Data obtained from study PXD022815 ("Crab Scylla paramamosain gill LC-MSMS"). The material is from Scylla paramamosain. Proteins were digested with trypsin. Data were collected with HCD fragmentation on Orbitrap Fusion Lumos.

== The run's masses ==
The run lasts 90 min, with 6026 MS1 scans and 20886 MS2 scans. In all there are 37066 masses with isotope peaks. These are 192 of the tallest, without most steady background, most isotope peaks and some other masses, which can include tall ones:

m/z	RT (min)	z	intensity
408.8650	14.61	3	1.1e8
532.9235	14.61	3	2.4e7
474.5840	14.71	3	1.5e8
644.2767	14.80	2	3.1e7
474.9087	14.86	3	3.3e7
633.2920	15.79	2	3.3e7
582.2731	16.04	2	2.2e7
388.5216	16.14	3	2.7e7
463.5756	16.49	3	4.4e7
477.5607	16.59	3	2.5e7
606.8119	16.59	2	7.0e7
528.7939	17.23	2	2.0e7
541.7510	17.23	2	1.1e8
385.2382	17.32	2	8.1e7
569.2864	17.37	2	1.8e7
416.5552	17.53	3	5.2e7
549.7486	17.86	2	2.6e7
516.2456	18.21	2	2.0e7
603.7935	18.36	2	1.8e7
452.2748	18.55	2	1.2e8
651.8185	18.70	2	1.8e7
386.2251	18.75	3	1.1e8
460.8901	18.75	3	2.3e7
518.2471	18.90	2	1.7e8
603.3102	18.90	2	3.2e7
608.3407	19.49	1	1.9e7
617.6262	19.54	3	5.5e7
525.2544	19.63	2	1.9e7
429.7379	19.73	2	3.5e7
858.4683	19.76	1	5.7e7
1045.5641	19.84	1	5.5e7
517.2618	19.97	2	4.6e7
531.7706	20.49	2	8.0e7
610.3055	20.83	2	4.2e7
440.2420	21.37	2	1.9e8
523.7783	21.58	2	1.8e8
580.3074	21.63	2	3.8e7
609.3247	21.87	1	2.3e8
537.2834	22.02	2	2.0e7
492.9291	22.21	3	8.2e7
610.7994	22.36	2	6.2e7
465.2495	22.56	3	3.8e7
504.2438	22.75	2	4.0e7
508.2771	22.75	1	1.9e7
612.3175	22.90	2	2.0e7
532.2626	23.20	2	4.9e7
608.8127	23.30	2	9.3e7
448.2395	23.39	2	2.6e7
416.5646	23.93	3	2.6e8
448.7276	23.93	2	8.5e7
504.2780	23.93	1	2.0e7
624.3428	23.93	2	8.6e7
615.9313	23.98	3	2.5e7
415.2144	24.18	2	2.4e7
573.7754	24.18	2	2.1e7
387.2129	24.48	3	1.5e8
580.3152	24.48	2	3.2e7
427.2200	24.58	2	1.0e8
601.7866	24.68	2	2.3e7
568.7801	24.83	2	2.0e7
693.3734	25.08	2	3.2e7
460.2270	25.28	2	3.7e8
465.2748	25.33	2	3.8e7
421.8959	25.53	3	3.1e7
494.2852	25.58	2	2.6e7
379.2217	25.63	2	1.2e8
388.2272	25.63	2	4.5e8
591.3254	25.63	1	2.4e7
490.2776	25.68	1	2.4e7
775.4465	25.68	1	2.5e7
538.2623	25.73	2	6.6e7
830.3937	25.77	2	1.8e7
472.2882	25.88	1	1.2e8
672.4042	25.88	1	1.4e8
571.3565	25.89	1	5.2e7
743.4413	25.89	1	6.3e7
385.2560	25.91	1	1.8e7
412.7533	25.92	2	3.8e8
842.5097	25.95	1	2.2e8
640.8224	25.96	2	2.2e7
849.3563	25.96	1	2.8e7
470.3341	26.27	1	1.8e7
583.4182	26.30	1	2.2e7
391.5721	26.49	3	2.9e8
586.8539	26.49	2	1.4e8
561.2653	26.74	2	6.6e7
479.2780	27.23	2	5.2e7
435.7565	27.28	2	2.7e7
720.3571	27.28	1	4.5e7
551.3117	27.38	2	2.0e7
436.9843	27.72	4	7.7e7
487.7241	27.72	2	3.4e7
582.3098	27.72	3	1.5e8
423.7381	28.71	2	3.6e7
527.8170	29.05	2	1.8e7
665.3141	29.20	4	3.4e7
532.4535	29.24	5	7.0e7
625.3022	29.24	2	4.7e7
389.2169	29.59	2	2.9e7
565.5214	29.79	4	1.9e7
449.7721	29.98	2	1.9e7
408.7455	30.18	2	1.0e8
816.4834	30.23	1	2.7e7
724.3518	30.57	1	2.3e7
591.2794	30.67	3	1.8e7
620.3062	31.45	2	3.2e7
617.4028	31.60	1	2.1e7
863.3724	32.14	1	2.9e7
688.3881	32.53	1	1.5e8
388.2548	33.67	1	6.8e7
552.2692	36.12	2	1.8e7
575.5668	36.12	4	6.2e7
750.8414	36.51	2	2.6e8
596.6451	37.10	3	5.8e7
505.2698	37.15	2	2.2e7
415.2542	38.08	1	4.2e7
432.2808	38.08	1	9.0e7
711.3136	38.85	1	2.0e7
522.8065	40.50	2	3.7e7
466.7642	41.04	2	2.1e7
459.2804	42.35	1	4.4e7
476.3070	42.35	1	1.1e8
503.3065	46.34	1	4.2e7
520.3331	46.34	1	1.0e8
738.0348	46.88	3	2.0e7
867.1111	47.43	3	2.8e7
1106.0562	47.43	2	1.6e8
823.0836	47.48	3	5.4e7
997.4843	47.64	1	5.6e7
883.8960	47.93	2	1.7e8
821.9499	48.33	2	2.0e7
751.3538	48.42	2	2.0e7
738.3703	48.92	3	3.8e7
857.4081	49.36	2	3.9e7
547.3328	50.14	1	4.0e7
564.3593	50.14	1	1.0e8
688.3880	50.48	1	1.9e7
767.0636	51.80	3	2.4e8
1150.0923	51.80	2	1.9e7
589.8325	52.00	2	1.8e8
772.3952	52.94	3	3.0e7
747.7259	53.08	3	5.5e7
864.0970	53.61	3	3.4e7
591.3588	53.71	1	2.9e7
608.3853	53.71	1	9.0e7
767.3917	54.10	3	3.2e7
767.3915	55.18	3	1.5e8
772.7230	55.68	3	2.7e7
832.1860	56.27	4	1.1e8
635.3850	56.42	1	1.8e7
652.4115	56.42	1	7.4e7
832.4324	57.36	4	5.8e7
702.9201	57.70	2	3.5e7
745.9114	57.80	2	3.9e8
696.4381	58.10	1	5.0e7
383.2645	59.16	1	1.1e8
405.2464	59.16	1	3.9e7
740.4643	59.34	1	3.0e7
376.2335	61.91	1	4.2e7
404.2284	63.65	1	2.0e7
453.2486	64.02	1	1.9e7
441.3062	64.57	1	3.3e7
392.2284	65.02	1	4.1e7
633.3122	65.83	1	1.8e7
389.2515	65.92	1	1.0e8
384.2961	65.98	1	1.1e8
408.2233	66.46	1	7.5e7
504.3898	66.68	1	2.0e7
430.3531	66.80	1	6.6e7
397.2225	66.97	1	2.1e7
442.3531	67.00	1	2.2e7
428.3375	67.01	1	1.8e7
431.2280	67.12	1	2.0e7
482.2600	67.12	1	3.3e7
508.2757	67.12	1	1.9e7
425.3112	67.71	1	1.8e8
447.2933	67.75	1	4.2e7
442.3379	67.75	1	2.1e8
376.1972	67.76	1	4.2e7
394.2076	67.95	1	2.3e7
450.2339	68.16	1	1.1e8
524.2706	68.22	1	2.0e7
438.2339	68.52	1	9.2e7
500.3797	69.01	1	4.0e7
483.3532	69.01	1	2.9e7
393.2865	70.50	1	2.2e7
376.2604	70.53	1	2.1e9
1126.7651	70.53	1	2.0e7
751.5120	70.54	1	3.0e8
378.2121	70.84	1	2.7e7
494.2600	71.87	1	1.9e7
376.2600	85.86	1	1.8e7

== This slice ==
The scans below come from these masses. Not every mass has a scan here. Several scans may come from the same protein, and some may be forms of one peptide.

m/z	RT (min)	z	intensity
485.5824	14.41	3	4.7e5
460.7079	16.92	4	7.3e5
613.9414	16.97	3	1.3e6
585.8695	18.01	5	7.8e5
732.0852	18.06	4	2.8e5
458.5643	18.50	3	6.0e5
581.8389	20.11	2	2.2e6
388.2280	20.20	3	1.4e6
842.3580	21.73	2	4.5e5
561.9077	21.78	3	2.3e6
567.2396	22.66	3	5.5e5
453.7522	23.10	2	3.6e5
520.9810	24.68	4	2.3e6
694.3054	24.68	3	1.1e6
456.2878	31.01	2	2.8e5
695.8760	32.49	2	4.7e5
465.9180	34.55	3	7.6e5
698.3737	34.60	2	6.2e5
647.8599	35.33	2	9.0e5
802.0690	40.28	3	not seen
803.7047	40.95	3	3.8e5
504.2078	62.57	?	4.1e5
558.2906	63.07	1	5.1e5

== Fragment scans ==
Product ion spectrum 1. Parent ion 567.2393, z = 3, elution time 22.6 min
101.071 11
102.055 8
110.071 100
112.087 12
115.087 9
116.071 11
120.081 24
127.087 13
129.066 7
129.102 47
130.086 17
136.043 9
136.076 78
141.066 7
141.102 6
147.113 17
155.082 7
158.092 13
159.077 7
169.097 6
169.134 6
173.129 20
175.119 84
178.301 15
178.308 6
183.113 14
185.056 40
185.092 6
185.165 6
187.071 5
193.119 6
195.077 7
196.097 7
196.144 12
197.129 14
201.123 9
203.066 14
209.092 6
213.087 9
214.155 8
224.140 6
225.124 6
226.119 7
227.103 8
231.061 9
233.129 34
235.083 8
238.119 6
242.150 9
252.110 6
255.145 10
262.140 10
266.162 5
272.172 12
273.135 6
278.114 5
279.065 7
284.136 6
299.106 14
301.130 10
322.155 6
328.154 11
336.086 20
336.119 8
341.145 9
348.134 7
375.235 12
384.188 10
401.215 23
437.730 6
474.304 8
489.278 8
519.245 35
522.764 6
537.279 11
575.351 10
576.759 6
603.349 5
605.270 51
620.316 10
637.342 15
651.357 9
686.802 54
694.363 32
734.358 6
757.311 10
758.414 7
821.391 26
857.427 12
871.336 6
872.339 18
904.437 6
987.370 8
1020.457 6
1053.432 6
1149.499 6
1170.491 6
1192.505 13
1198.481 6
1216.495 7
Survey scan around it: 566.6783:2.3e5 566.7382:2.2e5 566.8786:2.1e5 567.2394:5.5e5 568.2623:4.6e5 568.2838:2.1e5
Labelled peaks: y1 = 175.119, y3 = 401.215, y7^2 = 437.730, y8^2 = 519.245, y9^2 = 576.759, y10^2 = 605.270, y11^2 = 686.802, b2 = 231.061, y1-NH3 = 158.092, y3-NH3 = 384.188, y5-NH3 = 637.342, y6-NH3 = 694.363, y7-NH3 = 857.427, y8-NH3 = 1020.457, y10-NH3 = 1192.505, a2 = 203.066, int(GDM[Dioxidation]) = 336.086, int(YGD) = 336.119, E immonium = 102.055, R-NH3 immonium = 112.087, Y immonium = 136.076
Best candidate: DDPYGDM[Dioxidation]YGPRPER
Estimated probability: 0.90

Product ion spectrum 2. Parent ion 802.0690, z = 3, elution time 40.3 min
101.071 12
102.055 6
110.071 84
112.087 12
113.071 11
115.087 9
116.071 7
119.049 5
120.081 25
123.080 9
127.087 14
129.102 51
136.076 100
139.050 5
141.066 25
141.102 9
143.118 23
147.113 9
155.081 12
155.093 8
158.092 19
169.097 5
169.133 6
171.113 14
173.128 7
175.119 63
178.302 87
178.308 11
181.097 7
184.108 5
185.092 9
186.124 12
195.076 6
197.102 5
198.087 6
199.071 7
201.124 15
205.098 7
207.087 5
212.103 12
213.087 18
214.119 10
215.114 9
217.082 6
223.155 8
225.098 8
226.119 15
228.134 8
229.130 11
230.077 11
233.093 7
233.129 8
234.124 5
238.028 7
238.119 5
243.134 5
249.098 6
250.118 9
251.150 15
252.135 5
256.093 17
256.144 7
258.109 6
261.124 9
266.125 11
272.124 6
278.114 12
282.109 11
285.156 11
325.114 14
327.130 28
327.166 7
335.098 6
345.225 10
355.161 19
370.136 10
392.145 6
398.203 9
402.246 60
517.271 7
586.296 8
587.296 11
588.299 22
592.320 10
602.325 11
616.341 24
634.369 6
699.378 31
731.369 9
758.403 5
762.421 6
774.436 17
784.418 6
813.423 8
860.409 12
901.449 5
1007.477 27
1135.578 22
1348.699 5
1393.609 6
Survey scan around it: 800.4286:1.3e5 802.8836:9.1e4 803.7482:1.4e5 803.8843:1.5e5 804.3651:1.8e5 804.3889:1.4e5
Labelled peaks: y1 = 175.119, y3 = 345.225, y6 = 602.325, y7 = 699.378, y8 = 813.423, b2 = 171.113, b3 = 228.134, b4 = 285.156, b7 = 634.369, b8 = 762.421, y1-NH3 = 158.092, y2-NH3 = 215.114, a2 = 143.118, int(VGG) = 214.119, int(PGA) = 226.119, int(GAE) = 258.109, int(PGAE) = 355.161, Q immonium = 101.071, E immonium = 102.055, H immonium = 110.071, R-NH3 immonium = 112.087, Y immonium = 136.076
Best candidate: AVGGVIHQPYYNYQNPGAELGR as its M+1 isotope
Estimated probability: 0.90

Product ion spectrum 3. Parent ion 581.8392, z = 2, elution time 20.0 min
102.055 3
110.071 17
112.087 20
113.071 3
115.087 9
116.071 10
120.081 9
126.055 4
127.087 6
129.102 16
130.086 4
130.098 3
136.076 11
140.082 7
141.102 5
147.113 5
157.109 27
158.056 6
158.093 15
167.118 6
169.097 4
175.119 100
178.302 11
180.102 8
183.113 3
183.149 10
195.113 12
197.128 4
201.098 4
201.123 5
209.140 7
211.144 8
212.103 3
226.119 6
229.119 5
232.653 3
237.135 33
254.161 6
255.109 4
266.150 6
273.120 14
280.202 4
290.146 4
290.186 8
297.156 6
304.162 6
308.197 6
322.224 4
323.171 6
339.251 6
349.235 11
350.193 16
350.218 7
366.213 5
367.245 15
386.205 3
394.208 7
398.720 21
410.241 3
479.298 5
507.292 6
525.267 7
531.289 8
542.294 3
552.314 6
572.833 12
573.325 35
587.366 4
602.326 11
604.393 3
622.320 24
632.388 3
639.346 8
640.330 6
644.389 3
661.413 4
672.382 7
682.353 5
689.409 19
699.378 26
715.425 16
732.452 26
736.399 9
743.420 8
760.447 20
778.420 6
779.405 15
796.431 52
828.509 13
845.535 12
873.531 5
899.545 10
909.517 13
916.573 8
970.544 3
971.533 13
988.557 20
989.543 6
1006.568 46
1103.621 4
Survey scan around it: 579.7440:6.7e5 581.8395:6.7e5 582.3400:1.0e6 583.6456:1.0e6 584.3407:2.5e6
Labelled peaks: y1 = 175.119, y2 = 290.146, y5 = 531.289, y5^2 = 266.150, y6 = 602.326, y7 = 699.378, y7^2 = 350.193, y8 = 796.431, y8^2 = 398.720, y9 = 909.517, y10 = 1006.568, b2 = 254.161, b3 = 367.245, b6 = 632.388, b7 = 689.409, b8 = 760.447, b9 = 873.531, b10 = 988.557, y1-H2O = 157.109, y1-NH3 = 158.093, y2-NH3 = 273.120, y3-NH3 = 386.205, y7-NH3 = 682.353, y8-H2O = 778.420, y8-NH3 = 779.405, y10-NH3 = 989.543, b2-NH3 = 237.135, b3-H2O = 349.235, b3-NH3 = 350.218, b7-NH3 = 672.382, b8-NH3 = 743.420, b10-H2O = 970.544, b10-NH3 = 971.533, a3 = 339.251, a6 = 604.393, a7 = 661.413, a8 = 732.452, a9 = 845.535, precursor-H2O^2 = 572.833, precursor-NH3^2 = 573.325, int(PA-CO) = 141.102, int(PP-CO) = 167.118, int(PA) = 169.097, int(PL-CO) = 183.149, int(PP) = 195.113, int(LD-CO) = 201.123, int(PL) = 211.144, int(PAG) = 226.119, int(LD) = 229.119, int(PAGA) = 297.156, int(PLP) = 308.197, int(PPAG) = 323.171, int(PPAGA) = 394.208, int(PAGAL) = 410.241, int(PPAGAL) = 507.292, int(PAGALD) = 525.267, R-NH3 immonium = 112.087
Best candidate: RPLPPAGALDR
Estimated probability: 0.99

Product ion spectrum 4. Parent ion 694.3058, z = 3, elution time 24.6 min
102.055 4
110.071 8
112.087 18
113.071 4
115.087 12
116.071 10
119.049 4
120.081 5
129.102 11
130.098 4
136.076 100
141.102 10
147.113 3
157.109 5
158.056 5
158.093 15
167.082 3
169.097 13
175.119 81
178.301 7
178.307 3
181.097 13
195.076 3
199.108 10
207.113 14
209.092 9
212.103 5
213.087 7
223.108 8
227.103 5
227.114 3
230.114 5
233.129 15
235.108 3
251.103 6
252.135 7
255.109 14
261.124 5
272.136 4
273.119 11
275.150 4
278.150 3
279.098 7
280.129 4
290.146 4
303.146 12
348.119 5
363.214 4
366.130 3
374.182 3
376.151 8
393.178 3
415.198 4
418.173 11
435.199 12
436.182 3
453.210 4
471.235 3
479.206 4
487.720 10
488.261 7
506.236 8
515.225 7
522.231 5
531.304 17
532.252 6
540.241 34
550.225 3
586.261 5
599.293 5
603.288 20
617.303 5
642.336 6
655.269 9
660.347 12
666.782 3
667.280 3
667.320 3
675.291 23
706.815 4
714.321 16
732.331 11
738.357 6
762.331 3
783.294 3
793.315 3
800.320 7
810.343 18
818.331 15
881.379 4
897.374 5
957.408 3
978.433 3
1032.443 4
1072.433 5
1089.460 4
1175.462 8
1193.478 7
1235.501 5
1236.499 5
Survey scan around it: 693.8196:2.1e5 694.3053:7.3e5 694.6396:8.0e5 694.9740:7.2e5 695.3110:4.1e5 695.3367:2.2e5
Labelled peaks: y1 = 175.119, y2 = 290.146, y3 = 453.210, y4 = 540.241, y5 = 655.269, y6 = 818.331, y7^2 = 487.720, y8 = 1089.460, y10^2 = 675.291, b2 = 227.103, b5 = 617.303, b6 = 732.331, b7^2 = 415.198, y1-H2O = 157.109, y1-NH3 = 158.093, y2-H2O = 272.136, y2-NH3 = 273.119, y3-H2O = 435.199, y3-NH3 = 436.182, y4-H2O = 522.231, y6-H2O = 800.320, y7-NH3 = 957.408, y7-NH3^2 = 479.206, y8-NH3 = 1072.433, y9-NH3 = 1235.501, y10-NH3^2 = 666.782, b2-H2O = 209.092, b3-H2O = 280.129, b5-H2O = 599.293, b6-H2O = 714.321, b12-H2O^2 = 762.331, a1 = 102.055, a2 = 199.108, int(PA-CO) = 141.102, int(PA) = 169.097, int(AY-CO) = 207.113, int(DP) = 213.087, int(SY-CO) = 223.108, int(PY-CO) = 233.129, int(AY) = 235.108, int(SY) = 251.103, int(PY) = 261.124, int(YD) = 279.098, int(YDS-H2O) = 348.119, int(YDS) = 366.130, int(DPY) = 376.151, int(PAYR) = 488.261, int(AYRD) = 506.236, int(YRDP) = 532.252, int(DRYD) = 550.225, int(PAYRD) = 603.288, int(PYDRYD) = 810.343, R-NH3 immonium = 112.087, Y immonium = 136.076, y10-NH3^2 isotope = 667.280, y9-NH3 isotope = 1236.499
Best candidate: EPAYRDPYDRYDSYDR
Estimated probability: 0.99

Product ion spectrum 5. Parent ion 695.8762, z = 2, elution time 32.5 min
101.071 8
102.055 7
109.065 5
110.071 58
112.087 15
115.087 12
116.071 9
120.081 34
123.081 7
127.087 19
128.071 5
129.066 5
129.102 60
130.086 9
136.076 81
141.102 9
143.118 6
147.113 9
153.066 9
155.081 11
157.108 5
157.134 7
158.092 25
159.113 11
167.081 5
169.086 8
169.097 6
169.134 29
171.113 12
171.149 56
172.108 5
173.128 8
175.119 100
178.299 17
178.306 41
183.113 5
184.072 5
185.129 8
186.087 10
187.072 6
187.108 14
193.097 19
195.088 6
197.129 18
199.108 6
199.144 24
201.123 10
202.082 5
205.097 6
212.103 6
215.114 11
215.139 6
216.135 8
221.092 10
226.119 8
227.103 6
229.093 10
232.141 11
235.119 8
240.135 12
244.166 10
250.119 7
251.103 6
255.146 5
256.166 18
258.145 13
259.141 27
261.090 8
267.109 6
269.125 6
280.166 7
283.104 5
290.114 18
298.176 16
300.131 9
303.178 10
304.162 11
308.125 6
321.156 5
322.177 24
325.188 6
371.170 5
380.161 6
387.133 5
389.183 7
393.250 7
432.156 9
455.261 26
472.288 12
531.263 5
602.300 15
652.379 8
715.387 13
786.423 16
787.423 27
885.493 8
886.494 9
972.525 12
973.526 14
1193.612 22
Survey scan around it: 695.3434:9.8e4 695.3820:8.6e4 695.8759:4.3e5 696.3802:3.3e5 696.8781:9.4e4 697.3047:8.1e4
Labelled peaks: y1 = 175.119, y2 = 232.141, y3 = 303.178, y5 = 531.263, y6 = 602.300, y7 = 715.387, y8 = 786.423, y9 = 885.493, y10 = 972.525, b2 = 199.144, b3 = 256.166, y1-H2O = 157.108, y1-NH3 = 158.092, y2-NH3 = 215.114, a2 = 171.149, int(SVA-H2O) = 240.135, int(SVA) = 258.145, int(GYS-H2O) = 290.114, int(ANN) = 300.131, int(GYS) = 308.125, int(ANNA) = 371.170, R-NH3 immonium = 112.087, Y immonium = 136.076, y10 isotope = 973.526
Best candidate: VVGYSVAIANNAGR
Estimated probability: 0.99

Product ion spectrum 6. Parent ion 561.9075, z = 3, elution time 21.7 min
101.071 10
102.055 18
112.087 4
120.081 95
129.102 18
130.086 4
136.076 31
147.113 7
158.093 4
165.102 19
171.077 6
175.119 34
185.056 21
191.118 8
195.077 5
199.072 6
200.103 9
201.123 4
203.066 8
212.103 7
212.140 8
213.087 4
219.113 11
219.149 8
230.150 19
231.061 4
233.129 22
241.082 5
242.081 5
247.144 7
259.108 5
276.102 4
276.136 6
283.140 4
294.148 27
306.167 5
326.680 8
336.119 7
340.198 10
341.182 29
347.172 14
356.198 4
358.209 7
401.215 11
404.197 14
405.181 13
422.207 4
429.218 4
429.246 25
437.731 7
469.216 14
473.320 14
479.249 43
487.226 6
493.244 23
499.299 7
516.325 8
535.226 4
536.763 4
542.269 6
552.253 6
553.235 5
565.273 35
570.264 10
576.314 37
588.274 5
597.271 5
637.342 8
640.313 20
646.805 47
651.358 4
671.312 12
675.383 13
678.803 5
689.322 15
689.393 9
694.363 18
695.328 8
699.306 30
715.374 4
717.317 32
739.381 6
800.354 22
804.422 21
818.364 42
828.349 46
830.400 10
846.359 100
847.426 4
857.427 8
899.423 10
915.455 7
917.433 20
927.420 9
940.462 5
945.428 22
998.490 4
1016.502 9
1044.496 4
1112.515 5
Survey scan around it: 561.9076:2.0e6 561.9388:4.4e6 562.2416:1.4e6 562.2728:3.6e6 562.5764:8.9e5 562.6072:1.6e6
Relative to scan 1, the neutral mass is about 16.00 Da lighter. Shared peaks include that scan's b2, y1, y3 and y7^2. Shifted by that mass, divided by the ion's charge: scan 1's y10^2 to 597.271, y11^2 to 678.803.
Labelled peaks: y1 = 175.119, y3 = 401.215, y6^2 = 356.198, y7^2 = 437.731, y10^2 = 597.271, y11^2 = 678.803, b2 = 231.061, y1-NH3 = 158.093, y5-NH3 = 637.342, y6-NH3 = 694.363, y7-NH3 = 857.427, y7-NH3^2 = 429.218, y10-CH4SO^2 = 565.273, y11-CH4SO^2 = 646.805, a2 = 203.066, E immonium = 102.055, R-NH3 immonium = 112.087, Y immonium = 136.076
Best candidate: DDPYGDM[Oxidation]YGPRPER
Estimated probability: 0.90
Another precursor seems to contribute: ESNRTEEVVFAQM[Oxidation]K (3+, m/z 561.94): y1 = 147.113, y2 = 294.148, y3 = 422.207, b4 = 487.226, y4 = 493.244, b5 = 588.274, y5 = 640.313, b6 = 717.317, y6 = 739.381, b7 = 846.359, b8 = 945.428, b9 = 1044.496

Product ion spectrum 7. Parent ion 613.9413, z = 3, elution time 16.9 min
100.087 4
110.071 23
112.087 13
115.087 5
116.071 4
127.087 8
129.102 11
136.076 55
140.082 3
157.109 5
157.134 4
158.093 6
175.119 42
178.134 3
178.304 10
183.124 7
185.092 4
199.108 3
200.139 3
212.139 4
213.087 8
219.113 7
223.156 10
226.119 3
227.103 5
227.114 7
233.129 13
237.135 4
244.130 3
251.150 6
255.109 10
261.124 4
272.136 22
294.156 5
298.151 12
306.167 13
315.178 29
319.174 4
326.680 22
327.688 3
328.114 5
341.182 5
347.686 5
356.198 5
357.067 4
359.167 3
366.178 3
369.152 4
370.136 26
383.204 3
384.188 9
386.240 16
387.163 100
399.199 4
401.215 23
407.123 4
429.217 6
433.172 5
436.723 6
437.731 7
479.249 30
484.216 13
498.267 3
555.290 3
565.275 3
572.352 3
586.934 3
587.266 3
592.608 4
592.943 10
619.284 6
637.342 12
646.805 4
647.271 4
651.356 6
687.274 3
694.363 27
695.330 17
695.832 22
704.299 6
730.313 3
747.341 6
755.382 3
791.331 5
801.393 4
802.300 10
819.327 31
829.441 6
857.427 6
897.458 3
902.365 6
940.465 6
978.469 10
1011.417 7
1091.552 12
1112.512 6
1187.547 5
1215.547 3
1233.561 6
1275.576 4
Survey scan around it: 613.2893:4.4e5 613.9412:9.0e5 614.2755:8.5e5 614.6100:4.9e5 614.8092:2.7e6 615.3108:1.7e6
Against scan 6, the neutral mass is about 156.10 Da heavier. The peaks in common include that scan's y1, y3, y6^2 and y7^2. Shifted by that mass: scan 6's b2 to 387.163 (b3 here).
Labelled peaks: y1 = 175.119, y3 = 401.215, y5^2 = 327.688, y6^2 = 356.198, y7^2 = 437.731, b2 = 272.136, b3 = 387.163, b4 = 484.216, b6 = 704.299, b7 = 819.327, y1-H2O = 157.109, y1-NH3 = 158.093, y3-H2O = 383.204, y3-NH3 = 384.188, y5-NH3 = 637.342, y5-NH3^2 = 319.174, y6-NH3 = 694.363, y6-NH3^2 = 347.686, y7-NH3 = 857.427, y7-NH3^2 = 429.217, b2-NH3 = 255.109, b3-H2O = 369.152, b3-NH3 = 370.136, b6-NH3 = 687.274, b7-NH3 = 802.300, b8-CH4SO = 902.365, a3 = 359.167, a7 = 791.331, precursor-CH4SO^3 = 592.608, int(DP-CO) = 185.092, int(PE-CO) = 199.108, int(DP) = 213.087, int(PE) = 227.103, int(PY-CO) = 233.129, int(PY) = 261.124, int(DDP) = 328.114, int(DPYG) = 433.172, R-NH3 immonium = 112.087, Y immonium = 136.076
Best candidate: RDDPYGDM[Oxidation]YGPRPER
Estimated probability: 0.99

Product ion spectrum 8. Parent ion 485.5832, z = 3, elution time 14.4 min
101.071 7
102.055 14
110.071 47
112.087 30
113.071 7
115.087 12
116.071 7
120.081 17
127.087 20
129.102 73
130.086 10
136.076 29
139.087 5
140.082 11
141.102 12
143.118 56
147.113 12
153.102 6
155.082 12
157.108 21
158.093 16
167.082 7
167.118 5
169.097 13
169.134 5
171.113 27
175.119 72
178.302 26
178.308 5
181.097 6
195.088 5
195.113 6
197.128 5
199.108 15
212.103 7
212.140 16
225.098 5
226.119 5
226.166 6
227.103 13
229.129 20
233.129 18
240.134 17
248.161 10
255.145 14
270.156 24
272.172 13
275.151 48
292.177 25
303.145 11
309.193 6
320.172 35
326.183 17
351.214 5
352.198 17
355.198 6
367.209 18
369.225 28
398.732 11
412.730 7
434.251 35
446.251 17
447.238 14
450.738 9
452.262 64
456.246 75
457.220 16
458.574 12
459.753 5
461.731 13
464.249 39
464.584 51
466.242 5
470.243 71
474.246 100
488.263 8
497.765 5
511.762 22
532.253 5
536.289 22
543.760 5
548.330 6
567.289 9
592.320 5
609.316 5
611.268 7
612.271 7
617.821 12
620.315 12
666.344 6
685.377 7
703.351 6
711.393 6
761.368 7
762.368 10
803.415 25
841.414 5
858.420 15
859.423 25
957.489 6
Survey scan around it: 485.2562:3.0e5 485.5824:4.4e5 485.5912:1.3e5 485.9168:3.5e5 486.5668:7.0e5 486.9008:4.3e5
Labelled peaks: y1 = 175.119, y2 = 272.172, y3 = 369.225, b2 = 320.172, b4 = 474.246, b7^2 = 412.730, b8^2 = 470.243, b9^2 = 543.760, y1-H2O = 157.108, y1-NH3 = 158.093, y2-NH3 = 255.145, y3-H2O = 351.214, y3-NH3 = 352.198, y4-CH4SO = 452.262, y5-CH4SO = 567.289, b2-NH3 = 303.145, b4-NH3 = 457.220, b8-NH3^2 = 461.731, a2 = 292.177, a4 = 446.251, precursor-CH4SO^3 = 464.249, int(PPRD) = 466.242, int(PGPPRD) = 620.315, R-NH3 immonium = 112.087, Y immonium = 136.076, precursor-CH4SO^3 isotope = 464.584
Best candidate: RYPGPPRDM[Oxidation]PPR
Estimated probability: 0.99

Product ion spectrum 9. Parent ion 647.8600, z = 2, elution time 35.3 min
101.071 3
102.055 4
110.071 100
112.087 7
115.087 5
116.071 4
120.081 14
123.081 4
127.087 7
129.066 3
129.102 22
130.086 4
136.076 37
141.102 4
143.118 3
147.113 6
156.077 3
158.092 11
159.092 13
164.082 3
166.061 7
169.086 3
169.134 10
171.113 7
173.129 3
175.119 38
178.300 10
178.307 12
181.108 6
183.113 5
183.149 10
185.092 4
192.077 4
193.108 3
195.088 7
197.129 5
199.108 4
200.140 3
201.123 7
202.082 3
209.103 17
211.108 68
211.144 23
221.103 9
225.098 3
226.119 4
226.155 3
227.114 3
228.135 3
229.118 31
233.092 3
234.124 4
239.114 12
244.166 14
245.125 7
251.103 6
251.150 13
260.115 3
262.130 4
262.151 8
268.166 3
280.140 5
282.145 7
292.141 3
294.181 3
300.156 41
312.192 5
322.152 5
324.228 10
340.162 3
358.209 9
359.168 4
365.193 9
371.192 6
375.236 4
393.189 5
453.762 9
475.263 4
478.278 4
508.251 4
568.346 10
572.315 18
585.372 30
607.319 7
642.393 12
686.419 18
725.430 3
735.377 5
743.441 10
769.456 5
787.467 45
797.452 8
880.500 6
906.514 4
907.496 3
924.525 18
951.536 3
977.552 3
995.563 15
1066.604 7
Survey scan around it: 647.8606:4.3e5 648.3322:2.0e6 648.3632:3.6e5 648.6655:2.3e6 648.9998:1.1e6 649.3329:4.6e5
Labelled peaks: y1 = 175.119, y2 = 262.151, y3 = 375.236, y5 = 585.372, y6 = 686.419, y7 = 787.467, y8 = 924.525, y9 = 995.563, y10 = 1066.604, b2 = 229.118, b3 = 300.156, b4 = 371.192, b5 = 508.251, y1-NH3 = 158.092, y2-NH3 = 245.125, y3-NH3 = 358.209, y5-NH3 = 568.346, y7-H2O = 769.456, y8-H2O = 906.514, y8-NH3 = 907.496, y8-H2O^2 = 453.762, y9-H2O = 977.552, b2-H2O = 211.108, b3-H2O = 282.145, a1 = 102.055, a2 = 201.123, int(VA-CO) = 143.118, int(VA) = 171.113, int(AH-CO) = 181.108, int(PL-CO) = 183.149, int(TP) = 199.108, int(AH) = 209.103, int(PL) = 211.144, int(HT-H2O) = 221.103, int(HT) = 239.114, int(AAH) = 280.140, int(TPL-H2O) = 294.181, int(TPL) = 312.192, int(HTT-H2O) = 322.152, int(PLL) = 324.228, int(HTT) = 340.162, H immonium = 110.071, R-NH3 immonium = 112.087
Best candidate: [Acetyl]-SVAAHTTPLLSR
Estimated probability: 0.99
Another precursor seems to contribute: LHNLEPVAGNYYPVNSR (3+, m/z 648.33): b2 = 251.150, b3 = 365.193, y4 = 475.263, b4 = 478.278, y5 = 572.315, b5 = 607.319, y6 = 735.377

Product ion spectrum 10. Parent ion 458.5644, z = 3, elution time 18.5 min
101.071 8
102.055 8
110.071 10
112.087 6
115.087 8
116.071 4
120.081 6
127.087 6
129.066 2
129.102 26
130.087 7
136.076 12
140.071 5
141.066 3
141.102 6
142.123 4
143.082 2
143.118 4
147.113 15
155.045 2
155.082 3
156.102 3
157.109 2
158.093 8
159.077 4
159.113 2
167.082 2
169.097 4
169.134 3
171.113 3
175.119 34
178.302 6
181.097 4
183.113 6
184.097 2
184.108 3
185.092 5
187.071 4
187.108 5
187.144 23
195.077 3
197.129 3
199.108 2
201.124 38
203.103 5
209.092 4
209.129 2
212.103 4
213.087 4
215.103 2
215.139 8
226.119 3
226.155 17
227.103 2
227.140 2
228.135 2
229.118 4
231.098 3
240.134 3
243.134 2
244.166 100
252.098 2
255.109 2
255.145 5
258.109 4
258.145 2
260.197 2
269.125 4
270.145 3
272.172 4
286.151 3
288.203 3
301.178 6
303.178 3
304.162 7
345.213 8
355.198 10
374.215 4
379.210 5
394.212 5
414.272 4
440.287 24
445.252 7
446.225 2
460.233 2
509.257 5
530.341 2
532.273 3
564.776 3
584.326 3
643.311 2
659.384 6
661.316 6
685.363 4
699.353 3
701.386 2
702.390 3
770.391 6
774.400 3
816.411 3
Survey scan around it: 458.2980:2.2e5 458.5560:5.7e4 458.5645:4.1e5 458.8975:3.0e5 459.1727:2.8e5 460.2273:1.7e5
Labelled peaks: y1 = 175.119, y2 = 303.178, y3 = 374.215, y4 = 445.252, y5^2 = 301.178, y7^2 = 394.212, y9^2 = 509.257, b2 = 229.118, y1-H2O = 157.109, y1-NH3 = 158.093, y2-NH3 = 286.151, y5-NH3 = 584.326, y6-NH3 = 699.353, y7-NH3 = 770.391, y10-NH3^2 = 564.776, a2 = 201.124, Q immonium = 101.071, E immonium = 102.055, R-NH3 immonium = 112.087
Best candidate: DLQTEADRAAQR
Estimated probability: 0.98

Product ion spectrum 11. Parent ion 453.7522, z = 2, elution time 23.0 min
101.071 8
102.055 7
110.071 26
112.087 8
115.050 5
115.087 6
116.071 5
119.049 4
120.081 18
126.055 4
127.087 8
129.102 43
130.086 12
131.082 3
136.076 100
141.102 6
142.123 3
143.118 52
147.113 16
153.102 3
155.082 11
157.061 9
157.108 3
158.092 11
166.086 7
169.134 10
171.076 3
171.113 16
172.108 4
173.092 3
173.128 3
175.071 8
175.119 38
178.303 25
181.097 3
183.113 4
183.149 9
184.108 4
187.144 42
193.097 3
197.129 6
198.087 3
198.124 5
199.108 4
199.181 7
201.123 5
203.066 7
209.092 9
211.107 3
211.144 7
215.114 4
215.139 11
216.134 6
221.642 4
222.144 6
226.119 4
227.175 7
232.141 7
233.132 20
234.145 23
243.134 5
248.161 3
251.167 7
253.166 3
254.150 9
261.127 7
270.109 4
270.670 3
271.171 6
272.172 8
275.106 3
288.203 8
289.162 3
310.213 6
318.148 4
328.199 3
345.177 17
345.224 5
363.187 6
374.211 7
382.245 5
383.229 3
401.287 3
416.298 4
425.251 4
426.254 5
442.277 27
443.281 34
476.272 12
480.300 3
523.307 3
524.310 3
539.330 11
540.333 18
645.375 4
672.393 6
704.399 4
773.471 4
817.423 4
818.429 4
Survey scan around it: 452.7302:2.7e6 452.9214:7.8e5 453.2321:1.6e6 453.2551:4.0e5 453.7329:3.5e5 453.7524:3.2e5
Labelled peaks: y1 = 147.113, y2 = 234.145, y3 = 363.187, y4 = 476.272, b2 = 171.113, b3 = 318.148, y1-H2O = 129.102, y1-NH3 = 130.086, y2-H2O = 216.134, y3-H2O = 345.177, y6-CH4SO = 672.393, y7-NH3 = 818.429, b2-H2O = 153.102, b3-CH4SO = 254.150, a2 = 143.118, E immonium = 102.055
Best candidate: AVM[Oxidation]ILESK
Estimated probability: 0.99

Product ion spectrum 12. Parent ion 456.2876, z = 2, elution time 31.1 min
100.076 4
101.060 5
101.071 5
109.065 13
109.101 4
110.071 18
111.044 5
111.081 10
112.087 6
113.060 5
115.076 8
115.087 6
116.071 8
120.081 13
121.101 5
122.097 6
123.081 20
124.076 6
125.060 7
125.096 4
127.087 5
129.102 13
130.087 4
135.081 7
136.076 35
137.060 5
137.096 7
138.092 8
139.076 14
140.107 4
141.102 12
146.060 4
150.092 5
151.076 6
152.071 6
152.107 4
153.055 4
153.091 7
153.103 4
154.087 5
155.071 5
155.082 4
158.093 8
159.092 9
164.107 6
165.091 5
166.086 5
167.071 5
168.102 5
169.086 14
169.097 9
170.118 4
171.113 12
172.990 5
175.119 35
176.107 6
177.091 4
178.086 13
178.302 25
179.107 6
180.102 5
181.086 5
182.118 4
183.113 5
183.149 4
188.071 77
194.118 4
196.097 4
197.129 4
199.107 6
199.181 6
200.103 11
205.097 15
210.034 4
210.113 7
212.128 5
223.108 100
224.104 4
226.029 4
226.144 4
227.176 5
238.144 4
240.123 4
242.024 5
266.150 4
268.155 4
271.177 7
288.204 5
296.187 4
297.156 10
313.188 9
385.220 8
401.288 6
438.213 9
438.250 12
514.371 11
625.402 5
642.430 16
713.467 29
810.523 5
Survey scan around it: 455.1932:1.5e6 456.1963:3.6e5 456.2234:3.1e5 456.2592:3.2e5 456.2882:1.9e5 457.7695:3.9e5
Labelled peaks: y1 = 175.119, y2 = 288.204, y3 = 401.288, y4 = 514.371, y5 = 642.430, y6 = 713.467, y7 = 810.523, b2 = 199.107, y1-NH3 = 158.093, y2-NH3 = 271.177, y5-NH3 = 625.402, a2 = 171.113, Q immonium = 101.071, R-NH3 immonium = 112.087
Best candidate: TPAQILIR
Estimated probability: 0.99

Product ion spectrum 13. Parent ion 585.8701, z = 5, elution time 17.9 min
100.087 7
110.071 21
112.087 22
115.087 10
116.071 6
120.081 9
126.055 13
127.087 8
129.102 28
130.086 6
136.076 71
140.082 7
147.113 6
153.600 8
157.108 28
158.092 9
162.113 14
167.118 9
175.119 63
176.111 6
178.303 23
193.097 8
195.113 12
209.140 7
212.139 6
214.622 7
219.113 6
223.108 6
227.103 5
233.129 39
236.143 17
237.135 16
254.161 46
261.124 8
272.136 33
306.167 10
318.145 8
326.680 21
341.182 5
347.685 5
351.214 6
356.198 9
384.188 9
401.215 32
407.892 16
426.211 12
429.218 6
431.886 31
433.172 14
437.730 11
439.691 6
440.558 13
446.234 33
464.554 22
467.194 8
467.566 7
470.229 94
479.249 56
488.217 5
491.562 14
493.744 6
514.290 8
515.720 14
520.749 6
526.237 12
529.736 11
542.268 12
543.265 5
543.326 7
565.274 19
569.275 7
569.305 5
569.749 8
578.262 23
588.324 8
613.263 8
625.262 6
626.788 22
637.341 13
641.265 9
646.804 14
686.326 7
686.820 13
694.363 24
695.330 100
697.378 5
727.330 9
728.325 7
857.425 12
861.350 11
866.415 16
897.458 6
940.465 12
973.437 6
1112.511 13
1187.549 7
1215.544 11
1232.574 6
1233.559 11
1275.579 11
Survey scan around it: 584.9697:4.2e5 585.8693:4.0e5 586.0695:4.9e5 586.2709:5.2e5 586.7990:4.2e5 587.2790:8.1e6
Relative to scan 7, this peptide measures about 1085.51 Da heavier. Recurring here: scan 7's y1, y3, y6^2 and y7^2.
Labelled peaks: y1 = 175.119, y3 = 401.215, y6^2 = 356.198, y7^2 = 437.730, y12^2 = 727.330, b2 = 254.161, b3 = 351.214, b3^2 = 176.111, b12^3 = 491.562, b14^3 = 578.262, y1-H2O = 157.108, y1-NH3 = 158.092, y3-NH3 = 384.188, y5-NH3 = 637.341, y6-NH3 = 694.363, y6-NH3^2 = 347.685, y7-NH3 = 857.425, y7-NH3^2 = 429.218, y12-CH4SO^2 = 695.330, b2-NH3 = 237.135, b6-CH4SO = 588.324, b8-CH4SO = 866.415, b12-NH3^2 = 728.325, int(PYG) = 318.145, int(DPYG) = 433.172, int(DRRD) = 543.265, R-NH3 immonium = 112.087, Y immonium = 136.076
Best candidate: RPPPM[Oxidation]GYDRRDDPYGDM[Oxidation]YGPRPER
Estimated probability: 0.90

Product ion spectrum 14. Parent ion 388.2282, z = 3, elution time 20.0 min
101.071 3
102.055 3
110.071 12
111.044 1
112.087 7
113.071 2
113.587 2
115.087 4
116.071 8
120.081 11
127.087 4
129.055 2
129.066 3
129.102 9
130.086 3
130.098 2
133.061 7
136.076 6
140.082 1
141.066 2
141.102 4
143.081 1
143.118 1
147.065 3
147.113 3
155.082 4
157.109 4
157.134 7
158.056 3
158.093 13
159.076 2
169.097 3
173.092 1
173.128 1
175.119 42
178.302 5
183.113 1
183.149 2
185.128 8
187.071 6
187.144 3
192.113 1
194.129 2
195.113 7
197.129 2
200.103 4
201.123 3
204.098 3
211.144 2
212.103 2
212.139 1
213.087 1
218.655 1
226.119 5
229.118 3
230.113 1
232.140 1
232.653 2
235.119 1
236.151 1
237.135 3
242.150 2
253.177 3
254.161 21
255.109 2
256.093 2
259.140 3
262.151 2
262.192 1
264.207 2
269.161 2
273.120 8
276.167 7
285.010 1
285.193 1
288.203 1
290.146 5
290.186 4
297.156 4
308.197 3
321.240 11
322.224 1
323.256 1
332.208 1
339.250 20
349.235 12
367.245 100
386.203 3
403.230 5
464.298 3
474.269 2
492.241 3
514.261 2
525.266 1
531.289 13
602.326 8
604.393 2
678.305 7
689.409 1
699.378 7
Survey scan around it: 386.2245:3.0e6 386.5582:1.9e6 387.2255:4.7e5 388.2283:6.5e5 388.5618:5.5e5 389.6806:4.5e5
The same neutral mass as scan 3, at another charge and at about the same time. Shared peaks include that scan's b2, b3, b7, y1, y2, y5, y6 and y7.
Labelled peaks: y1 = 175.119, y2 = 290.146, y3 = 403.230, y4 = 474.269, y5 = 531.289, y6 = 602.326, y7 = 699.378, b2 = 254.161, b3 = 367.245, b4 = 464.298, b4^2 = 232.653, b7 = 689.409, y1-H2O = 157.109, y1-NH3 = 158.093, y2-NH3 = 273.120, y3-NH3 = 386.203, y5-NH3 = 514.261, b2-H2O = 236.151, b2-NH3 = 237.135, b3-H2O = 349.235, a3 = 339.250, int(AG-CO) = 101.071, int(AG) = 129.066, int(PA-CO) = 141.102, int(AL-CO) = 157.134, int(PA) = 169.097, int(PL-CO) = 183.149, int(AL) = 185.128, int(PP) = 195.113, int(AGA) = 200.103, int(LD-CO) = 201.123, int(PL) = 211.144, int(PAG) = 226.119, int(LD) = 229.118, int(GAL) = 242.150, int(PAGA) = 297.156, int(PLP) = 308.197, int(PAGALD) = 525.266, R-NH3 immonium = 112.087
Best candidate: RPLPPAGALDR
Estimated probability: 0.99

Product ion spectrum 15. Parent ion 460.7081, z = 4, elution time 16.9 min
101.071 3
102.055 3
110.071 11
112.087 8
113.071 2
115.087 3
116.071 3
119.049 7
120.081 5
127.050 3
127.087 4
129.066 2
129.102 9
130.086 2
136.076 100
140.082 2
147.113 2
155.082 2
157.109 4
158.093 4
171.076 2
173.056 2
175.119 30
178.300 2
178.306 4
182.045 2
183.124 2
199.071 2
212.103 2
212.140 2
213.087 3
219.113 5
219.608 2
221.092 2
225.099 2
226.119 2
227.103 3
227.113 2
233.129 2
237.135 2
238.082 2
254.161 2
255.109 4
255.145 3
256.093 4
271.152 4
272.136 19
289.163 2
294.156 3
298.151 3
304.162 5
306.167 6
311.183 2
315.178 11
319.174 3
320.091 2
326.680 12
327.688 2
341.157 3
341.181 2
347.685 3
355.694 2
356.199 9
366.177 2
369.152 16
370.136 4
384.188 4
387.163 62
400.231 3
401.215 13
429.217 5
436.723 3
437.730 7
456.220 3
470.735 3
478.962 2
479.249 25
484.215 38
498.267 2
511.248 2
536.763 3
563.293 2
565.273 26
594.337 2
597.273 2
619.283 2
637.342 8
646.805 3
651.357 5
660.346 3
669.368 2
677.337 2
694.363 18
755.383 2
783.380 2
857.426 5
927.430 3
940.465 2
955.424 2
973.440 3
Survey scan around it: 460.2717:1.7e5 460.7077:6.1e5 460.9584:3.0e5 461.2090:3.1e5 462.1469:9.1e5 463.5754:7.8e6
The same neutral mass as scan 7, at another charge and at about the same time. Shared peaks include that scan's b2, b3, b4, y1, y3, y5^2, y6^2 and y7^2.
Labelled peaks: y1 = 175.119, y2 = 304.162, y3 = 401.215, y5^2 = 327.688, y6^2 = 356.199, y7^2 = 437.730, y8^2 = 511.248, y10^2 = 597.273, b2 = 272.136, b3 = 387.163, b4 = 484.215, y1-H2O = 157.109, y1-NH3 = 158.093, y3-NH3 = 384.188, y5-NH3 = 637.342, y5-NH3^2 = 319.174, y6-NH3 = 694.363, y6-NH3^2 = 347.685, y7-NH3 = 857.426, y7-NH3^2 = 429.217, y8-CH4SO^2 = 479.249, y10-CH4SO^2 = 565.273, b2-NH3 = 255.109, b3-H2O = 369.152, b3-NH3 = 370.136, a4 = 456.220, int(GP-CO) = 127.087, int(GP) = 155.082, int(GD) = 173.056, int(DP) = 213.087, int(YG) = 221.092, int(PE) = 227.103, int(PR) = 254.161, int(GPR) = 311.183, int(GDM[Oxidation]) = 320.091, E immonium = 102.055, R-NH3 immonium = 112.087, Y immonium = 136.076
Best candidate: RDDPYGDM[Oxidation]YGPRPER
Estimated probability: 0.99

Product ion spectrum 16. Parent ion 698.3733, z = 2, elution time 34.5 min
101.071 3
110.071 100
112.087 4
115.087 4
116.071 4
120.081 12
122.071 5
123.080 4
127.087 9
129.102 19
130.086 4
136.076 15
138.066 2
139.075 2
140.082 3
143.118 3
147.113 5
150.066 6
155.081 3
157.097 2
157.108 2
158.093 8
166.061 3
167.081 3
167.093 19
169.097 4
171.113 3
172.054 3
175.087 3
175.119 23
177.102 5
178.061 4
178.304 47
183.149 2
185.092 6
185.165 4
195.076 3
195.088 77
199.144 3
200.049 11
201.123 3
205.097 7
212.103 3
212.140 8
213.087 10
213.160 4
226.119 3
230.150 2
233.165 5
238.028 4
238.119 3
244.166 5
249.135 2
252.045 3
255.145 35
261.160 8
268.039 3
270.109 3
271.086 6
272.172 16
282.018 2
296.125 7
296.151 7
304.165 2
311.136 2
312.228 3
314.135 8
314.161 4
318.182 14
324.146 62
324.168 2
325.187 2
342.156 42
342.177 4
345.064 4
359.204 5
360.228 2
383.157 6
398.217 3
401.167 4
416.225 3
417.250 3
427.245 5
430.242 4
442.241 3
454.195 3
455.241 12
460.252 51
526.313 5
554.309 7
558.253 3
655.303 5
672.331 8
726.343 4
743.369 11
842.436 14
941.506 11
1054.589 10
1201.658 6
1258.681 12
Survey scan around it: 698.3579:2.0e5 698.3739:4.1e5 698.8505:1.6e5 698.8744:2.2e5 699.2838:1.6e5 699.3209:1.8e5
Labelled peaks: y1 = 175.119, y2 = 272.172, y3 = 359.204, y4 = 460.252, y6 = 672.331, y7 = 743.369, y8 = 842.436, y9 = 941.506, y10 = 1054.589, y11 = 1201.658, y12 = 1258.681, b2 = 195.088, b3 = 342.156, b4 = 455.241, b5 = 554.309, y1-H2O = 157.108, y1-NH3 = 158.093, y2-NH3 = 255.145, y3-NH3 = 342.177, y4-H2O = 442.241, y5-NH3 = 558.253, y6-NH3 = 655.303, y7-NH3 = 726.343, b3-H2O = 324.146, a2 = 167.093, a3 = 314.161, a4 = 427.245, a5 = 526.313, int(VA-CO) = 143.118, int(SP-CO) = 157.097, int(SP-H2O) = 167.081, int(AP) = 169.097, int(VA) = 171.113, int(GF-CO) = 177.102, int(SP) = 185.092, int(LV-CO) = 185.165, int(VV) = 199.144, int(GF) = 205.097, int(PD) = 213.087, int(LV) = 213.160, int(FL-CO) = 233.165, int(FL) = 261.160, int(PDT-H2O) = 296.125, int(LVV) = 312.228, int(PDT) = 314.135, int(GFL) = 318.182, int(FLV) = 360.228, int(PDTS) = 401.167, int(GFLV) = 417.250, H immonium = 110.071, R-NH3 immonium = 112.087, F immonium = 120.081
Best candidate: HGFLVVAPDTSPR
Estimated probability: 0.99

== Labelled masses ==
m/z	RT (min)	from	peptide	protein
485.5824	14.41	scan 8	RYPGPPRDM[Oxidation]PPR	RRM domain-containing protein (A0AAW0TDX0)
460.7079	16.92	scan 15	RDDPYGDM[Oxidation]YGPRPER	RRM domain-containing protein (A0AAW0TDX0)
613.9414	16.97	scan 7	RDDPYGDM[Oxidation]YGPRPER	RRM domain-containing protein (A0AAW0TDX0)
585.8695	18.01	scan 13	RPPPM[Oxidation]GYDRRDDPYGDM[Oxidation]YGPRPER	RRM domain-containing protein (A0AAW0TDX0)
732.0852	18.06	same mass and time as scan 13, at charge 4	RPPPM[Oxidation]GYDRRDDPYGDM[Oxidation]YGPRPER	RRM domain-containing protein (A0AAW0TDX0)
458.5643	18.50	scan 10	DLQTEADRAAQR	3'(2'),5'-bisphosphate nucleotidase 1 (A0AAW0SYT7)
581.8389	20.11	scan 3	RPLPPAGALDR	RRM domain-containing protein (A0AAW0TDX0)
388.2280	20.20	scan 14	RPLPPAGALDR	RRM domain-containing protein (A0AAW0TDX0)
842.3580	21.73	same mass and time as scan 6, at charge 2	DDPYGDM[Oxidation]YGPRPER	RRM domain-containing protein (A0AAW0TDX0)
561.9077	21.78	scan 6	DDPYGDM[Oxidation]YGPRPER	RRM domain-containing protein (A0AAW0TDX0)
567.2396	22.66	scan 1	DDPYGDM[Dioxidation]YGPRPER	RRM domain-containing protein (A0AAW0TDX0)
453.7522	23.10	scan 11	AVM[Oxidation]ILESK	Uncharacterized protein (A0AAW0UAX8)
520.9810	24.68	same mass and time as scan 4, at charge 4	EPAYRDPYDRYDSYDR	RRM domain-containing protein (A0AAW0TDX0)
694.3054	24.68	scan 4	EPAYRDPYDRYDSYDR	RRM domain-containing protein (A0AAW0TDX0)
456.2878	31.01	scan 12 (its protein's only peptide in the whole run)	TPAQILIR	NADP-dependent oxidoreductase domain-containing protein (A0AAW0TH96) (rests on one peptide)
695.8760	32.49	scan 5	VVGYSVAIANNAGR	3'(2'),5'-bisphosphate nucleotidase 1 (A0AAW0SYT7)
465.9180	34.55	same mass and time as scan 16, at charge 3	HGFLVVAPDTSPR	S-formylglutathione hydrolase (A0AAW0SKI5)
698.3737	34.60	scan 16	HGFLVVAPDTSPR	S-formylglutathione hydrolase (A0AAW0SKI5)
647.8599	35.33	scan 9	[Acetyl]-SVAAHTTPLLSR	3'(2'),5'-bisphosphate nucleotidase 1 (A0AAW0SYT7)
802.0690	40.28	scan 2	AVGGVIHQPYYNYQNPGAELGR as its M+1 isotope	3'(2'),5'-bisphosphate nucleotidase 1 (A0AAW0SYT7)
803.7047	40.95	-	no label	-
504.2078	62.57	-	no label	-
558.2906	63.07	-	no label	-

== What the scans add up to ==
- Scans 1, 3, 4, 6, 7, 8, 13, 14 and 15: 6 peptides of RRM domain-containing protein (O3P69_016372, A0AAW0TDX0). These scans cover residues 159-169, 178-193, 210-233 and 258-269 of its 271 residues.
- Scans 2, 5, 9 and 10: 4 peptides of 3'(2'),5'-bisphosphate nucleotidase 1 (O3P69_016823, A0AAW0SYT7). These scans cover residues 40-65, 86-97 and 210-231 of its 374 residues.